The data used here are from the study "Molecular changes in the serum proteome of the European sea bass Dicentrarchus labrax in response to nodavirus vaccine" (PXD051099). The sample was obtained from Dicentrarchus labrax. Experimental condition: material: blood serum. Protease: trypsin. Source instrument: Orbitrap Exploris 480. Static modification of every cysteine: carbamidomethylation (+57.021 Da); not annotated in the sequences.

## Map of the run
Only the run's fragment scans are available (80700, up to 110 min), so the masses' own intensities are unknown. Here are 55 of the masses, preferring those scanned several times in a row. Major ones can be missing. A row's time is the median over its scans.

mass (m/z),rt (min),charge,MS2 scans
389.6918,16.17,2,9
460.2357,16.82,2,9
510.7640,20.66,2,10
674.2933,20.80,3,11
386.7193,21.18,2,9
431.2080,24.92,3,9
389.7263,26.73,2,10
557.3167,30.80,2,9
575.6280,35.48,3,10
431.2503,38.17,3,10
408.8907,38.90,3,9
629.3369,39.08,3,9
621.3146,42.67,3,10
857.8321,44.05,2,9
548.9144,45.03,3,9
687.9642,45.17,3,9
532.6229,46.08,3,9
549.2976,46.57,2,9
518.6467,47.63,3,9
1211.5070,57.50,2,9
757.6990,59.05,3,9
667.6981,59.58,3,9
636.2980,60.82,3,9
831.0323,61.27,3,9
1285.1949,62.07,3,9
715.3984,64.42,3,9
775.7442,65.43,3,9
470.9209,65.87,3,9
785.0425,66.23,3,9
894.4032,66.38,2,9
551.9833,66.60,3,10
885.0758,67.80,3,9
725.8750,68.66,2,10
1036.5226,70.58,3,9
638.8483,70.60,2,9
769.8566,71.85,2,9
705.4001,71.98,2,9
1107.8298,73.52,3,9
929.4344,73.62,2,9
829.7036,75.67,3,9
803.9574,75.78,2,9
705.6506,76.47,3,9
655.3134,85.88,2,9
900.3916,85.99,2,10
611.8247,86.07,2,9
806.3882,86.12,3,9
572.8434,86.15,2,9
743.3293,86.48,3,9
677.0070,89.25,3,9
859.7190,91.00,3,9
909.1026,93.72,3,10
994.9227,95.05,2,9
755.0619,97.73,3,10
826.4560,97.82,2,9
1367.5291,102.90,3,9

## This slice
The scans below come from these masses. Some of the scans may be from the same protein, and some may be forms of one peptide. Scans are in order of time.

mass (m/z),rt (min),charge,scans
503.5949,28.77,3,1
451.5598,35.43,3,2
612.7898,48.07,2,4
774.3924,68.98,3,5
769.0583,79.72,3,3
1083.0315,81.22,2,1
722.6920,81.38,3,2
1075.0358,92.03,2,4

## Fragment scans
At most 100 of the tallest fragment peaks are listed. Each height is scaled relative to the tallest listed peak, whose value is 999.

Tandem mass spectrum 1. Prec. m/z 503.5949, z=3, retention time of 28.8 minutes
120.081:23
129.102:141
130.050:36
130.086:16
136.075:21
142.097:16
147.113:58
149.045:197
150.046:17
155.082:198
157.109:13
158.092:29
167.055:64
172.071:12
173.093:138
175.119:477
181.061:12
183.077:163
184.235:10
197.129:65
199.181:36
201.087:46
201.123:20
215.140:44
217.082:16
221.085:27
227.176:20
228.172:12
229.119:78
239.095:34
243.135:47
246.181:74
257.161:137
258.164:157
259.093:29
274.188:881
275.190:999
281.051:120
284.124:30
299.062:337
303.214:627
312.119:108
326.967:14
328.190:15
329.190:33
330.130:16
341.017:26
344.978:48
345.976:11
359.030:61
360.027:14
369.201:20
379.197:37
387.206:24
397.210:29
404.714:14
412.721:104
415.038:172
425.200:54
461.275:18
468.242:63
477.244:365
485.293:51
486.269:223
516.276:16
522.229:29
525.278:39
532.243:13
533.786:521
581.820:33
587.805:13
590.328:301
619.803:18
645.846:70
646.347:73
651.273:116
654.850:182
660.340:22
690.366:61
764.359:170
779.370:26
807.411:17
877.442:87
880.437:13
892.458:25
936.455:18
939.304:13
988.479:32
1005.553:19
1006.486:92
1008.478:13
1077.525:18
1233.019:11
Match: EAELLESYRDKR - 0.99
Fragment matches:
m/z 136.075: immonium Y
m/z 157.109: y1-H2O
m/z 158.092: y1-NH3
m/z 173.093: a2
m/z 175.119: y1
m/z 183.077: b2-H2O
m/z 201.087: b2
m/z 303.214: y2
m/z 312.119: b3-H2O
m/z 330.130: b3
m/z 412.721: y6(2+)
m/z 425.200: b4-H2O
m/z 468.242: y7-H2O(2+)
m/z 477.244: y7(2+)
m/z 522.229: internal-SYRD
m/z 525.278: y8-NH3(2+)
m/z 533.786: y8(2+)
m/z 581.820: y9-NH3(2+)
m/z 590.328: y9(2+)
m/z 645.846: y10-H2O(2+)
m/z 646.347: y10-H2O(2+) 13C
m/z 654.850: y10(2+)
m/z 690.366: y11(2+)
m/z 807.411: y6-NH3
m/z 936.455: y7-NH3

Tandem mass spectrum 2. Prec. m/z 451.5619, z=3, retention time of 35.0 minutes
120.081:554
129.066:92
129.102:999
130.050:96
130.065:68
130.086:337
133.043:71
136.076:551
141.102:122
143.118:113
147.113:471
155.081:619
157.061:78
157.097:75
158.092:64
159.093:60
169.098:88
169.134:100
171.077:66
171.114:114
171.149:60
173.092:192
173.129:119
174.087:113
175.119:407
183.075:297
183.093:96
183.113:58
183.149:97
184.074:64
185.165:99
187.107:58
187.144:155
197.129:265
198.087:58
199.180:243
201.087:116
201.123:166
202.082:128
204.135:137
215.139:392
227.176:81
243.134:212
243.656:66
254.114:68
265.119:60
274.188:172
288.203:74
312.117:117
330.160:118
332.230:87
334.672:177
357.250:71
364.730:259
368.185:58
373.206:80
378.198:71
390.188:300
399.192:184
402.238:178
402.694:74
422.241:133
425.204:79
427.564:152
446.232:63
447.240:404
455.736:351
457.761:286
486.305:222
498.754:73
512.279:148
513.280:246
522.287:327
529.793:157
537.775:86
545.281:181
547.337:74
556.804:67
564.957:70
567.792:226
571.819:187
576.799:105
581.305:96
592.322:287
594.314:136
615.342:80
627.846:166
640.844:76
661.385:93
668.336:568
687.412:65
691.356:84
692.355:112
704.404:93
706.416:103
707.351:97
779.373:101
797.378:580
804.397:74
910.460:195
Against scan 1, this peptide measures about 156.10 Da lighter. Shared peaks include that scan's b2. Shifted by that mass, divided by the ion's charge: scan 1's y2 to 147.113 (y1 here), y6(2+) to 334.672 (y5(2+) here), y7(2+) to 399.192 (y6(2+) here), y8(2+) to 455.736 (y7(2+) here), y9(2+) to 512.279 (y8(2+) here).
Match: EAELLESYRDK - 0.99
Fragment matches:
m/z 129.102: y1-H2O
m/z 130.086: y1-NH3
m/z 136.076: immonium Y
m/z 147.113: y1
m/z 173.092: a2
m/z 183.075: b2-H2O
m/z 201.087: b2
m/z 312.117: b3-H2O
m/z 334.672: y5(2+)
m/z 390.188: y6-H2O(2+)
m/z 399.192: y6(2+)
m/z 425.204: b4-H2O
m/z 455.736: y7(2+)
m/z 512.279: y8(2+)
m/z 567.792: y9-H2O(2+)
m/z 576.799: y9(2+)
m/z 581.305: y4
m/z 668.336: y5
m/z 779.373: y6-H2O
m/z 797.378: y6
m/z 910.460: y7

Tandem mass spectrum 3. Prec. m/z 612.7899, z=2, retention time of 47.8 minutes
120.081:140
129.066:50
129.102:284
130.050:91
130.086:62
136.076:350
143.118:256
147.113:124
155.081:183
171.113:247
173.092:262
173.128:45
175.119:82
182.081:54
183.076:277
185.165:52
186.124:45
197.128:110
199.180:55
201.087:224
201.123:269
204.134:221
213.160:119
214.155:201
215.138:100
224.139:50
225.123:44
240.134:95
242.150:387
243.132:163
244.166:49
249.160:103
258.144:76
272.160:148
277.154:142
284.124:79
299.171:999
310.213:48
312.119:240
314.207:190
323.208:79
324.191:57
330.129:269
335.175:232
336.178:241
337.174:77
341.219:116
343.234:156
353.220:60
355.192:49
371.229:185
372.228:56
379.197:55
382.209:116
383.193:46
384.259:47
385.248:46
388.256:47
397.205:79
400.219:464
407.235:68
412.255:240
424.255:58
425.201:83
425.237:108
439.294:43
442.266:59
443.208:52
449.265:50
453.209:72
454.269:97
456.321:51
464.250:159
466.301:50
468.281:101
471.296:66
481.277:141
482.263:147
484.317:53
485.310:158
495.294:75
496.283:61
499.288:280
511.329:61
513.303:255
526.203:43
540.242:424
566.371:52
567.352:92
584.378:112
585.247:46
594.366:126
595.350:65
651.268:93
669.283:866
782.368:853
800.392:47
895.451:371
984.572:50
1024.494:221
Against scan 2, the neutral mass is about 128.10 Da lighter. Shared peaks include scan 2's b2. Shifted by that mass: that scan's y4 to 453.209 (y3 here), y5 to 540.242 (y4 here), y6 to 669.283 (y5 here), y7 to 782.368 (y6 here).
Match: EAELLESYRD - 0.99
Fragment matches:
m/z 136.076: immonium Y
m/z 173.092: a2
m/z 183.076: b2-H2O
m/z 201.087: b2
m/z 312.119: b3-H2O
m/z 330.129: b3
m/z 425.201: b4-H2O
m/z 453.209: y3
m/z 540.242: y4
m/z 651.268: y5-H2O
m/z 669.283: y5
m/z 782.368: y6
m/z 895.451: y7
m/z 1024.494: y8

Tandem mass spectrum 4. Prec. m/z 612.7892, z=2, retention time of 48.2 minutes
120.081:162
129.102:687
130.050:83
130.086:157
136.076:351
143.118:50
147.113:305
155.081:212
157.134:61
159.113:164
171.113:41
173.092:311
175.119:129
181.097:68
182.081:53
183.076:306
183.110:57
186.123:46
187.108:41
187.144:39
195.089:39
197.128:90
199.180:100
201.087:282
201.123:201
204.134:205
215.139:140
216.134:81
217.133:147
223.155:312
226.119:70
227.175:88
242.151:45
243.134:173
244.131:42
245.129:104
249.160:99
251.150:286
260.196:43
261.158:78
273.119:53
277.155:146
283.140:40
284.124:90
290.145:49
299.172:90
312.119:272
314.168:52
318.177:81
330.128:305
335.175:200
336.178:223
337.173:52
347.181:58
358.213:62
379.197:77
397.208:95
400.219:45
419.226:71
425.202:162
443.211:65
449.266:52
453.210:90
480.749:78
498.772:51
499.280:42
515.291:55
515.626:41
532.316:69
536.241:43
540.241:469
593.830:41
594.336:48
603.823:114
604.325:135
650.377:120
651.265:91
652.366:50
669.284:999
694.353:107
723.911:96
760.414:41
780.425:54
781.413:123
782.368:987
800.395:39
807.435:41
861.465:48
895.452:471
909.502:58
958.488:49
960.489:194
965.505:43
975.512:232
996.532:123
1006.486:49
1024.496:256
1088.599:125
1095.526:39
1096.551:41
Same precursor as scan 3 and at about the same time. Recurring here: scan 3's b2, b3, y3, y4, y5, y6, y7 and y8.
Match: EAELLESYRD - 0.99
Fragment matches:
m/z 136.076: immonium Y
m/z 173.092: a2
m/z 183.076: b2-H2O
m/z 201.087: b2
m/z 273.119: y2-NH3
m/z 290.145: y2
m/z 312.119: b3-H2O
m/z 314.168: internal-AEL
m/z 330.128: b3
m/z 425.202: b4-H2O
m/z 443.211: b4
m/z 453.210: y3
m/z 540.241: y4
m/z 651.265: y5-H2O
m/z 669.284: y5
m/z 782.368: y6
m/z 895.452: y7
m/z 1006.486: y8-H2O
m/z 1024.496: y8
m/z 1095.526: y9

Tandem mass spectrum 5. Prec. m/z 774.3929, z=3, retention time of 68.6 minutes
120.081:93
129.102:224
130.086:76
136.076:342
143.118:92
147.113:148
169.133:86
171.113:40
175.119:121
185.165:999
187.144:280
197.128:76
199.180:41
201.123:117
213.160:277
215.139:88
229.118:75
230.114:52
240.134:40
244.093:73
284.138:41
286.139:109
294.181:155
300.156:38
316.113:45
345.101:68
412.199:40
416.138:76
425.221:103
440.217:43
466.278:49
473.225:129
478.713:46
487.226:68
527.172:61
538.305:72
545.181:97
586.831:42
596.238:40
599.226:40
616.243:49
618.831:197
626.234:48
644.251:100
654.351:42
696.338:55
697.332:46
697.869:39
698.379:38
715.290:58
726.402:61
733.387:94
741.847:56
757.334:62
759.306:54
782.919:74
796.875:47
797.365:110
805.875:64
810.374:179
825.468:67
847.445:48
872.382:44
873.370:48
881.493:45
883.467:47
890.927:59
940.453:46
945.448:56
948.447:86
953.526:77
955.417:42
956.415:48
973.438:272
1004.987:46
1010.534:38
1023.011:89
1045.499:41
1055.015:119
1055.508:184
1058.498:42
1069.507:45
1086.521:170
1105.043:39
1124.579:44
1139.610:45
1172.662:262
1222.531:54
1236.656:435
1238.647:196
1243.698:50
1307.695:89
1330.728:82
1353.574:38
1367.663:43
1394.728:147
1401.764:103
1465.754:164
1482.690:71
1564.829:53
Match: IVGGDDAEVASAPWQVM(ox)LYKR - 0.99
Fragment matches:
m/z 136.076: immonium Y
m/z 175.119: y1
m/z 185.165: a2
m/z 213.160: b2
m/z 230.114: internal-ASA
m/z 300.156: internal-AEV
m/z 316.113: internal-DAE
m/z 412.199: internal-PWQ
m/z 466.278: y3
m/z 586.831: y9-CH4SO(2+)
m/z 618.831: y9(2+)
m/z 654.351: y10(2+)
m/z 697.869: y11(2+)
m/z 726.402: y5
m/z 733.387: y12(2+)
m/z 757.334: b8
m/z 782.919: y13(2+)
m/z 825.468: y6
m/z 847.445: y14(2+)
m/z 953.526: y7
m/z 1023.011: y19-CH4SO(2+)
m/z 1055.015: y19(2+)
m/z 1055.508: y19(2+) 13C
m/z 1139.610: y8
m/z 1172.662: y9-CH4SO
m/z 1236.656: y9
m/z 1243.698: y10-CH4SO
m/z 1307.695: y10
m/z 1330.728: y11-CH4SO
m/z 1394.728: y11
m/z 1401.764: y12-CH4SO
m/z 1465.754: y12
m/z 1564.829: y13

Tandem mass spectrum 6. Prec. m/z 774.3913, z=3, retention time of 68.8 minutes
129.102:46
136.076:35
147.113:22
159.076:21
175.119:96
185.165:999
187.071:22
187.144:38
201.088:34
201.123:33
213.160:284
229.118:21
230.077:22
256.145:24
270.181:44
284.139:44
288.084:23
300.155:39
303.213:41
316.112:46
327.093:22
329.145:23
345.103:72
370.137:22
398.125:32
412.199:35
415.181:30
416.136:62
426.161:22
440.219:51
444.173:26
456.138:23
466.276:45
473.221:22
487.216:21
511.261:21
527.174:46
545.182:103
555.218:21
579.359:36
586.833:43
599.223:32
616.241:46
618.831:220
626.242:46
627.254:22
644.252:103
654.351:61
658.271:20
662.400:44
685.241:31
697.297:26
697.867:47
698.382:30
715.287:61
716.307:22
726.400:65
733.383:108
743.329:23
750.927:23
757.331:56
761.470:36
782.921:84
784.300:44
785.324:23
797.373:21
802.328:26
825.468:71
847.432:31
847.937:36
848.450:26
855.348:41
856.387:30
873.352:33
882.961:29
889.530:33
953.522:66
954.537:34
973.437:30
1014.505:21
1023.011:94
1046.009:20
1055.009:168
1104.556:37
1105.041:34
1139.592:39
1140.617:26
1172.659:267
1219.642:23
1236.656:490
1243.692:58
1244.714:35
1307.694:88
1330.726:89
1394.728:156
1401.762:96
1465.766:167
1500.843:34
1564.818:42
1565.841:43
Same precursor as scan 5 and at about the same time. The peaks in common include scan 5's y11, y11(2+), y12, y12(2+), y13, y13(2+), y14(2+) and y19(2+).
Match: IVGGDDAEVASAPWQVM(ox)LYKR - 0.99
Fragment matches:
m/z 136.076: immonium Y
m/z 159.076: internal-AS
m/z 175.119: y1
m/z 185.165: a2
m/z 187.071: internal-DA
m/z 201.088: internal-AE
m/z 201.123: internal-EV-CO
m/z 213.160: b2
m/z 229.118: internal-EV
m/z 230.077: internal-GGD
m/z 256.145: internal-PW-CO
m/z 270.181: b3
m/z 284.139: internal-PW
m/z 288.084: internal-GDD
m/z 300.155: internal-AEV
m/z 303.213: y2
m/z 316.112: internal-DAE
m/z 329.145: internal-VGGD
m/z 345.103: internal-GGDD
m/z 412.199: internal-PWQ
m/z 415.181: internal-DAEV
m/z 466.276: y3
m/z 579.359: y4
m/z 586.833: y9-CH4SO(2+)
m/z 618.831: y9(2+)
m/z 654.351: y10(2+)
m/z 662.400: y5-CH4SO
m/z 697.867: y11(2+)
m/z 726.400: y5
m/z 733.383: y12(2+)
m/z 757.331: b8
m/z 761.470: y6-CH4SO
m/z 782.921: y13(2+)
m/z 825.468: y6
m/z 847.432: y14(2+)
m/z 847.937: y14(2+) 13C
m/z 882.961: y15(2+)
m/z 889.530: y7-CH4SO
m/z 953.522: y7
m/z 1023.011: y19-CH4SO(2+)
m/z 1046.009: y19-H2O(2+)
m/z 1055.009: y19(2+)
m/z 1104.556: y20(2+)
m/z 1139.592: y8
m/z 1172.659: y9-CH4SO
m/z 1219.642: y9-NH3
m/z 1236.656: y9
m/z 1243.692: y10-CH4SO
m/z 1307.694: y10
m/z 1330.726: y11-CH4SO
m/z 1394.728: y11
m/z 1401.762: y12-CH4SO
m/z 1465.766: y12
m/z 1564.818: y13

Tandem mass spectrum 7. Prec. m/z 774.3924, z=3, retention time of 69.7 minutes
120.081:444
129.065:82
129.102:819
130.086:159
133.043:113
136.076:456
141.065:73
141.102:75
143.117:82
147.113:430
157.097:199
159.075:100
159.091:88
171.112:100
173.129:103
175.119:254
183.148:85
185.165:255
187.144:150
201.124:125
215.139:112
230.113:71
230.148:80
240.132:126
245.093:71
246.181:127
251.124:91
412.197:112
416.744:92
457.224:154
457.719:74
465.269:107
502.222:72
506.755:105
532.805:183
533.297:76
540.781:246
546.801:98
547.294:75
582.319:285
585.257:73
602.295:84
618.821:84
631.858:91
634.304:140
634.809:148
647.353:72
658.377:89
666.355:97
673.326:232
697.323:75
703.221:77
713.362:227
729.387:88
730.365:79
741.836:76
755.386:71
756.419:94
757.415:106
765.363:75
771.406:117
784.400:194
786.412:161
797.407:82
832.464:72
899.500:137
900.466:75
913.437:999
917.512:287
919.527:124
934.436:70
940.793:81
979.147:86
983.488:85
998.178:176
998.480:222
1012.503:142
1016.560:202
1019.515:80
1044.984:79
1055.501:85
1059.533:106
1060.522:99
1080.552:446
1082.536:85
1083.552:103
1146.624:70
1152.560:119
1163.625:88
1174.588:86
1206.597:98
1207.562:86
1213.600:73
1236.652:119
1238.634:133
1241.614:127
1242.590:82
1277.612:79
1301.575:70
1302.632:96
Match: RIVGGDDAEVASAPWQVM(ox)LYK - 0.90
Fragment matches:
m/z 129.102: y1-H2O
m/z 130.086: y1-NH3
m/z 136.076: immonium Y
m/z 147.113: y1
m/z 159.091: immonium W
m/z 230.113: internal-ASA
m/z 412.197: internal-PWQ
m/z 457.224: b9(2+)
m/z 506.755: b10(2+)
m/z 540.781: y8(2+)
m/z 713.362: b7
m/z 784.400: b8
m/z 797.407: y6
m/z 913.437: b9
m/z 983.488: y7
m/z 1012.503: b10
m/z 1016.560: y8-CH4SO
m/z 1080.552: y8
m/z 1083.552: b11
m/z 1152.560: b12-H2O
m/z 1238.634: y10
m/z 1241.614: b13

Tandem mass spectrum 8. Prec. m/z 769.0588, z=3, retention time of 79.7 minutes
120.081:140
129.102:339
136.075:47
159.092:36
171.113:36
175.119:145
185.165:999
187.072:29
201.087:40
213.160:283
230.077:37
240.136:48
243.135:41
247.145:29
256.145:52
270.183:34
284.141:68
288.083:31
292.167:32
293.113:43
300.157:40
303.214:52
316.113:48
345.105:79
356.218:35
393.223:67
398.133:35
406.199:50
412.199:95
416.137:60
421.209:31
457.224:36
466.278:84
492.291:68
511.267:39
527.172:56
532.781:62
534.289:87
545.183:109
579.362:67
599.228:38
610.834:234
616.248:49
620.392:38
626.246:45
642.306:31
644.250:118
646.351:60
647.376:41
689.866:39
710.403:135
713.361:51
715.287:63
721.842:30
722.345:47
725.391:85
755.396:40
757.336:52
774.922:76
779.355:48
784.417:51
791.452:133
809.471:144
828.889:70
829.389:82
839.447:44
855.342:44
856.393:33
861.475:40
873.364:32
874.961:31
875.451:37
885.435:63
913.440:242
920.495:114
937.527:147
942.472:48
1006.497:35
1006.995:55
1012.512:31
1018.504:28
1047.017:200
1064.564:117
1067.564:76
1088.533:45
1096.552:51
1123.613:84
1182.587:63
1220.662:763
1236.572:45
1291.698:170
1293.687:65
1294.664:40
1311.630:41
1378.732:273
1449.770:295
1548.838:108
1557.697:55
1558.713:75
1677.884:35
Compared with scan 6, the neutral mass is about 16.00 Da lighter. Shared peaks include scan 6's b2, b3, b8, y1, y2, y3 and y4. Moved by the same mass: scan 6's y5 to 710.403, y6 to 809.471, y7 to 937.527, y8 to 1123.613, y9 to 1220.662.
Match: IVGGDDAEVASAPWQVMLYKR - 0.99
Fragment matches:
m/z 136.075: immonium Y
m/z 159.092: immonium W
m/z 171.113: internal-VA
m/z 175.119: y1
m/z 185.165: a2
m/z 187.072: internal-DA
m/z 201.087: internal-AE
m/z 213.160: b2
m/z 230.077: internal-GGD
m/z 256.145: internal-PW-CO
m/z 270.183: b3
m/z 284.141: internal-PW
m/z 288.083: internal-GDD
m/z 300.157: internal-AEV
m/z 303.214: y2
m/z 316.113: internal-DAE
m/z 345.105: internal-GGDD
m/z 412.199: internal-PWQ
m/z 466.278: y3
m/z 511.267: internal-PWQV
m/z 579.362: y4
m/z 610.834: y9(2+)
m/z 642.306: internal-PWQVM
m/z 646.351: y10(2+)
m/z 689.866: y11(2+)
m/z 710.403: y5
m/z 725.391: y12(2+)
m/z 755.396: internal-PWQVML
m/z 757.336: b8
m/z 774.922: y13(2+)
m/z 809.471: y6
m/z 839.447: y14(2+)
m/z 874.961: y15(2+)
m/z 920.495: y7-NH3
m/z 937.527: y7
m/z 1018.504: y18(2+)
m/z 1047.017: y19(2+)
m/z 1096.552: y20(2+)
m/z 1123.613: y8
m/z 1220.662: y9
m/z 1291.698: y10
m/z 1378.732: y11
m/z 1449.770: y12
m/z 1548.838: y13
m/z 1677.884: y14
Probable co-eluting peptide: KYELLVDMEDFEGNKVFAR, charge 3, m/z 768.38; its peaks: b2 292.167, y3 393.223, b3 421.209, y4 492.291, b4 534.289, y5 620.392, b5 647.376, y7 791.452, b7 861.475, y9 1067.564, y10 1182.587, y11 1311.630, y13 1557.697

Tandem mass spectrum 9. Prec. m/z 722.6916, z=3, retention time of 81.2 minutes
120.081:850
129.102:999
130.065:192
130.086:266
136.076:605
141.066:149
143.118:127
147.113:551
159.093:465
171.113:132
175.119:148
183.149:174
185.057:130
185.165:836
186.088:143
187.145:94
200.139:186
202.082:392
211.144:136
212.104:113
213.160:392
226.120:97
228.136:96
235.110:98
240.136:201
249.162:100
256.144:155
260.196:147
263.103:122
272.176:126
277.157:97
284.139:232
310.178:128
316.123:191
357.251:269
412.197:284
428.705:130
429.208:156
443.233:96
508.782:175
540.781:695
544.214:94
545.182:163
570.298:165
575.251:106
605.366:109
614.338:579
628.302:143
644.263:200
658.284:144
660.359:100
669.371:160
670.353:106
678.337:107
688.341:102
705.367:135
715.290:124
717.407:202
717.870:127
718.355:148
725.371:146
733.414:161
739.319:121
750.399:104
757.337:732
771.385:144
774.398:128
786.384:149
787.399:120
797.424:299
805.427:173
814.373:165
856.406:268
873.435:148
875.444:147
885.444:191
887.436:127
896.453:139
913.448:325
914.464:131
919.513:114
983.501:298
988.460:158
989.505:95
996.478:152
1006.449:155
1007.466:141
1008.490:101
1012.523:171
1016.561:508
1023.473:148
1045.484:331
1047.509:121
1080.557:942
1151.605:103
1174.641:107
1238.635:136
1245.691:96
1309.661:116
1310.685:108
Match: IVGGDDAEVASAPWQVM(ox)LYK at M+1 - 0.99
Fragment matches:
m/z 129.102: y1-H2O
m/z 130.086: y1-NH3
m/z 136.076: immonium Y
m/z 147.113: y1
m/z 159.093: immonium W
m/z 185.165: a2
m/z 213.160: b2
m/z 310.178: y2
m/z 412.197: internal-PWQ
m/z 508.782: y8-CH4SO(2+)
m/z 540.781: y8(2+)
m/z 570.298: y4
m/z 605.366: y5-CH4SO
m/z 628.302: b7
m/z 669.371: y5
m/z 739.319: b8-H2O
m/z 757.337: b8
m/z 771.385: internal-PWQVM(ox)L
m/z 797.424: y6
m/z 856.406: b9
m/z 983.501: y7
m/z 996.478: b11-H2O
m/z 1016.561: y8-CH4SO
m/z 1080.557: y8
m/z 1151.605: y9
m/z 1238.635: y10
m/z 1309.661: y11

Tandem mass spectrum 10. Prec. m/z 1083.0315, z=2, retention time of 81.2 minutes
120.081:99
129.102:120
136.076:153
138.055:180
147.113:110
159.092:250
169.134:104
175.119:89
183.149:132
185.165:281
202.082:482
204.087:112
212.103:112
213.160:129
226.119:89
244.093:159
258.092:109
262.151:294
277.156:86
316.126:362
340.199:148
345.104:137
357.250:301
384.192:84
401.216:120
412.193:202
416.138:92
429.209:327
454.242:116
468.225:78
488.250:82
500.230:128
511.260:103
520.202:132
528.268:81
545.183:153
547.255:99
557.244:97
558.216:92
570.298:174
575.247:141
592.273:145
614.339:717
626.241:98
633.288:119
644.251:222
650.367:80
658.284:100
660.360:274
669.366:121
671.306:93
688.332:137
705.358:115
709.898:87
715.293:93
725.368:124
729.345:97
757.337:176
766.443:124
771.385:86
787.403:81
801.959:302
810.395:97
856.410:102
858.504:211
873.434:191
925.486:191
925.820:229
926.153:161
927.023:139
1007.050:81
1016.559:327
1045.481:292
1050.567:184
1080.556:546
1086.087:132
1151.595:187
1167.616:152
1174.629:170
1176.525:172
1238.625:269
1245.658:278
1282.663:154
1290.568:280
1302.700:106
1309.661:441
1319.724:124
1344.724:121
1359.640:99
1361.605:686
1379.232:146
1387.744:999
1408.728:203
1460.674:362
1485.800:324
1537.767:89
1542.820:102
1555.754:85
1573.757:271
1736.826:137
Compared with scan 6, this peptide measures about 156.10 Da lighter. The peaks in common include that scan's b2 and b8. Shifted by that mass: scan 6's y2 to 147.113 (y1 here), y5 to 570.298 (y4 here), y6 to 669.366 (y5 here), y9 to 1080.556 (y8 here), y10 to 1151.595 (y9 here).
Match: IVGGDDAEVASAPWQVM(ox)LYK - 0.99
Fragment matches:
m/z 129.102: y1-H2O
m/z 136.076: immonium Y
m/z 147.113: y1
m/z 159.092: immonium W
m/z 185.165: a2
m/z 213.160: b2
m/z 570.298: y4
m/z 669.366: y5
m/z 729.345: a8
m/z 757.337: b8
m/z 856.410: b9
m/z 1016.559: y8-CH4SO
m/z 1080.556: y8
m/z 1151.595: y9
m/z 1174.629: y10-CH4SO
m/z 1238.625: y10
m/z 1245.658: y11-CH4SO
m/z 1309.661: y11
m/z 1344.724: y12-CH4SO
m/z 1408.728: y12
m/z 1537.767: y13
Probable co-eluting peptide: SNNLYLVANMGDMQPCPLK, charge 2, m/z 1083.01; its peaks: b2 202.082, b3 316.126, y3 357.250, b4 429.209, b5 592.273, b6 705.358, y7 873.434, y9 1045.481, y10 1176.525, y11 1290.568, y12 1361.605, y13 1460.674, y14 1573.757, y15 1736.826

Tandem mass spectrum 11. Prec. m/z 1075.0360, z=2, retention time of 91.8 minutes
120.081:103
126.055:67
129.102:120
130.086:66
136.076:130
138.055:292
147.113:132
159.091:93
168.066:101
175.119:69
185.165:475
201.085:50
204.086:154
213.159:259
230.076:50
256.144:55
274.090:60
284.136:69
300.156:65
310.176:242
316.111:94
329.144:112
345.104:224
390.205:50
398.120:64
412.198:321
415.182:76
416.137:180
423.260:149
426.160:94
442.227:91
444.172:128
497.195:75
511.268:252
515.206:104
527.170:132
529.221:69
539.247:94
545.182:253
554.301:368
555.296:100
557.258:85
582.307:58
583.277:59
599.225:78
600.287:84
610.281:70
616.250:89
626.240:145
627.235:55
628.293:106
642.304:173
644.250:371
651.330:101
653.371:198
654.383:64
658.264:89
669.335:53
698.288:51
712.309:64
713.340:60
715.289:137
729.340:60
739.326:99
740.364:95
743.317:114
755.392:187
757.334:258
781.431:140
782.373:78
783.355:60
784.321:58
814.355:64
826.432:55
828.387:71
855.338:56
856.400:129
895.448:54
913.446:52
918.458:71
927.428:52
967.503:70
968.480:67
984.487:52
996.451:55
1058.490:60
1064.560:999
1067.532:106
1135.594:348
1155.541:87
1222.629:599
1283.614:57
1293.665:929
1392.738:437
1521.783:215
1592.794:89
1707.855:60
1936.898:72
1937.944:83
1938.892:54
Relative to scan 10, the neutral mass is about 15.99 Da lighter. Shared peaks include scan 10's b2, b8, b9 and y1. Shifted by that mass: scan 10's y4 to 554.301, y5 to 653.371, y8 to 1064.560, y9 to 1135.594, y10 to 1222.629.
Match: IVGGDDAEVASAPWQVMLYK - 0.99
Fragment matches:
m/z 129.102: y1-H2O
m/z 130.086: y1-NH3
m/z 136.076: immonium Y
m/z 147.113: y1
m/z 159.091: immonium W
m/z 185.165: a2
m/z 201.085: internal-AE
m/z 213.159: b2
m/z 230.076: internal-GGD
m/z 300.156: internal-AEV
m/z 310.176: y2
m/z 316.111: internal-DAE
m/z 329.144: internal-VGGD
m/z 345.104: internal-GGDD
m/z 412.198: internal-PWQ
m/z 415.182: internal-DAEV
m/z 423.260: y3
m/z 442.227: b5
m/z 511.268: internal-PWQV
m/z 539.247: b6-H2O
m/z 554.301: y4
m/z 557.258: b6
m/z 610.281: b7-H2O
m/z 628.293: b7
m/z 642.304: internal-PWQVM
m/z 653.371: y5
m/z 729.340: a8
m/z 739.326: b8-H2O
m/z 755.392: internal-PWQVML
m/z 757.334: b8
m/z 781.431: y6
m/z 856.400: b9
m/z 927.428: b10
m/z 967.503: y7
m/z 996.451: b11-H2O
m/z 1064.560: y8
m/z 1135.594: y9
m/z 1222.629: y10
m/z 1293.665: y11
m/z 1392.738: y12
m/z 1521.783: y13
m/z 1592.794: y14
m/z 1707.855: y15
m/z 1936.898: y18

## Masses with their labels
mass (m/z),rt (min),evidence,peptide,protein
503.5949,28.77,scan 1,EAELLESYRDKR,Prothrombin (A0A8C4GZG9)
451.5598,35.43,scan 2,EAELLESYRDK,Prothrombin (A0A8C4GZG9)
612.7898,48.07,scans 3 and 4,EAELLESYRD,Prothrombin (A0A8C4GZG9)
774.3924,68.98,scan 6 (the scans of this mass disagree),IVGGDDAEVASAPWQVM(ox)LYKR,Prothrombin (A0A8C4GZG9)
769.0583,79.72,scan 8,IVGGDDAEVASAPWQVMLYKR,Prothrombin (A0A8C4GZG9)
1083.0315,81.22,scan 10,IVGGDDAEVASAPWQVM(ox)LYK,Prothrombin (A0A8C4GZG9)
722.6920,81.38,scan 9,IVGGDDAEVASAPWQVM(ox)LYK at M+1,Prothrombin (A0A8C4GZG9)
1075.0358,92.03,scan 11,IVGGDDAEVASAPWQVMLYK,Prothrombin (A0A8C4GZG9)

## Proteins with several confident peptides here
- Scans 1, 2, 3, 4, 5, 6, 7, 8, 9, 10 and 11: 6 peptides of Prothrombin (f2, A0A8C4GZG9). These scans cover residues 345-377 of its 618 residues.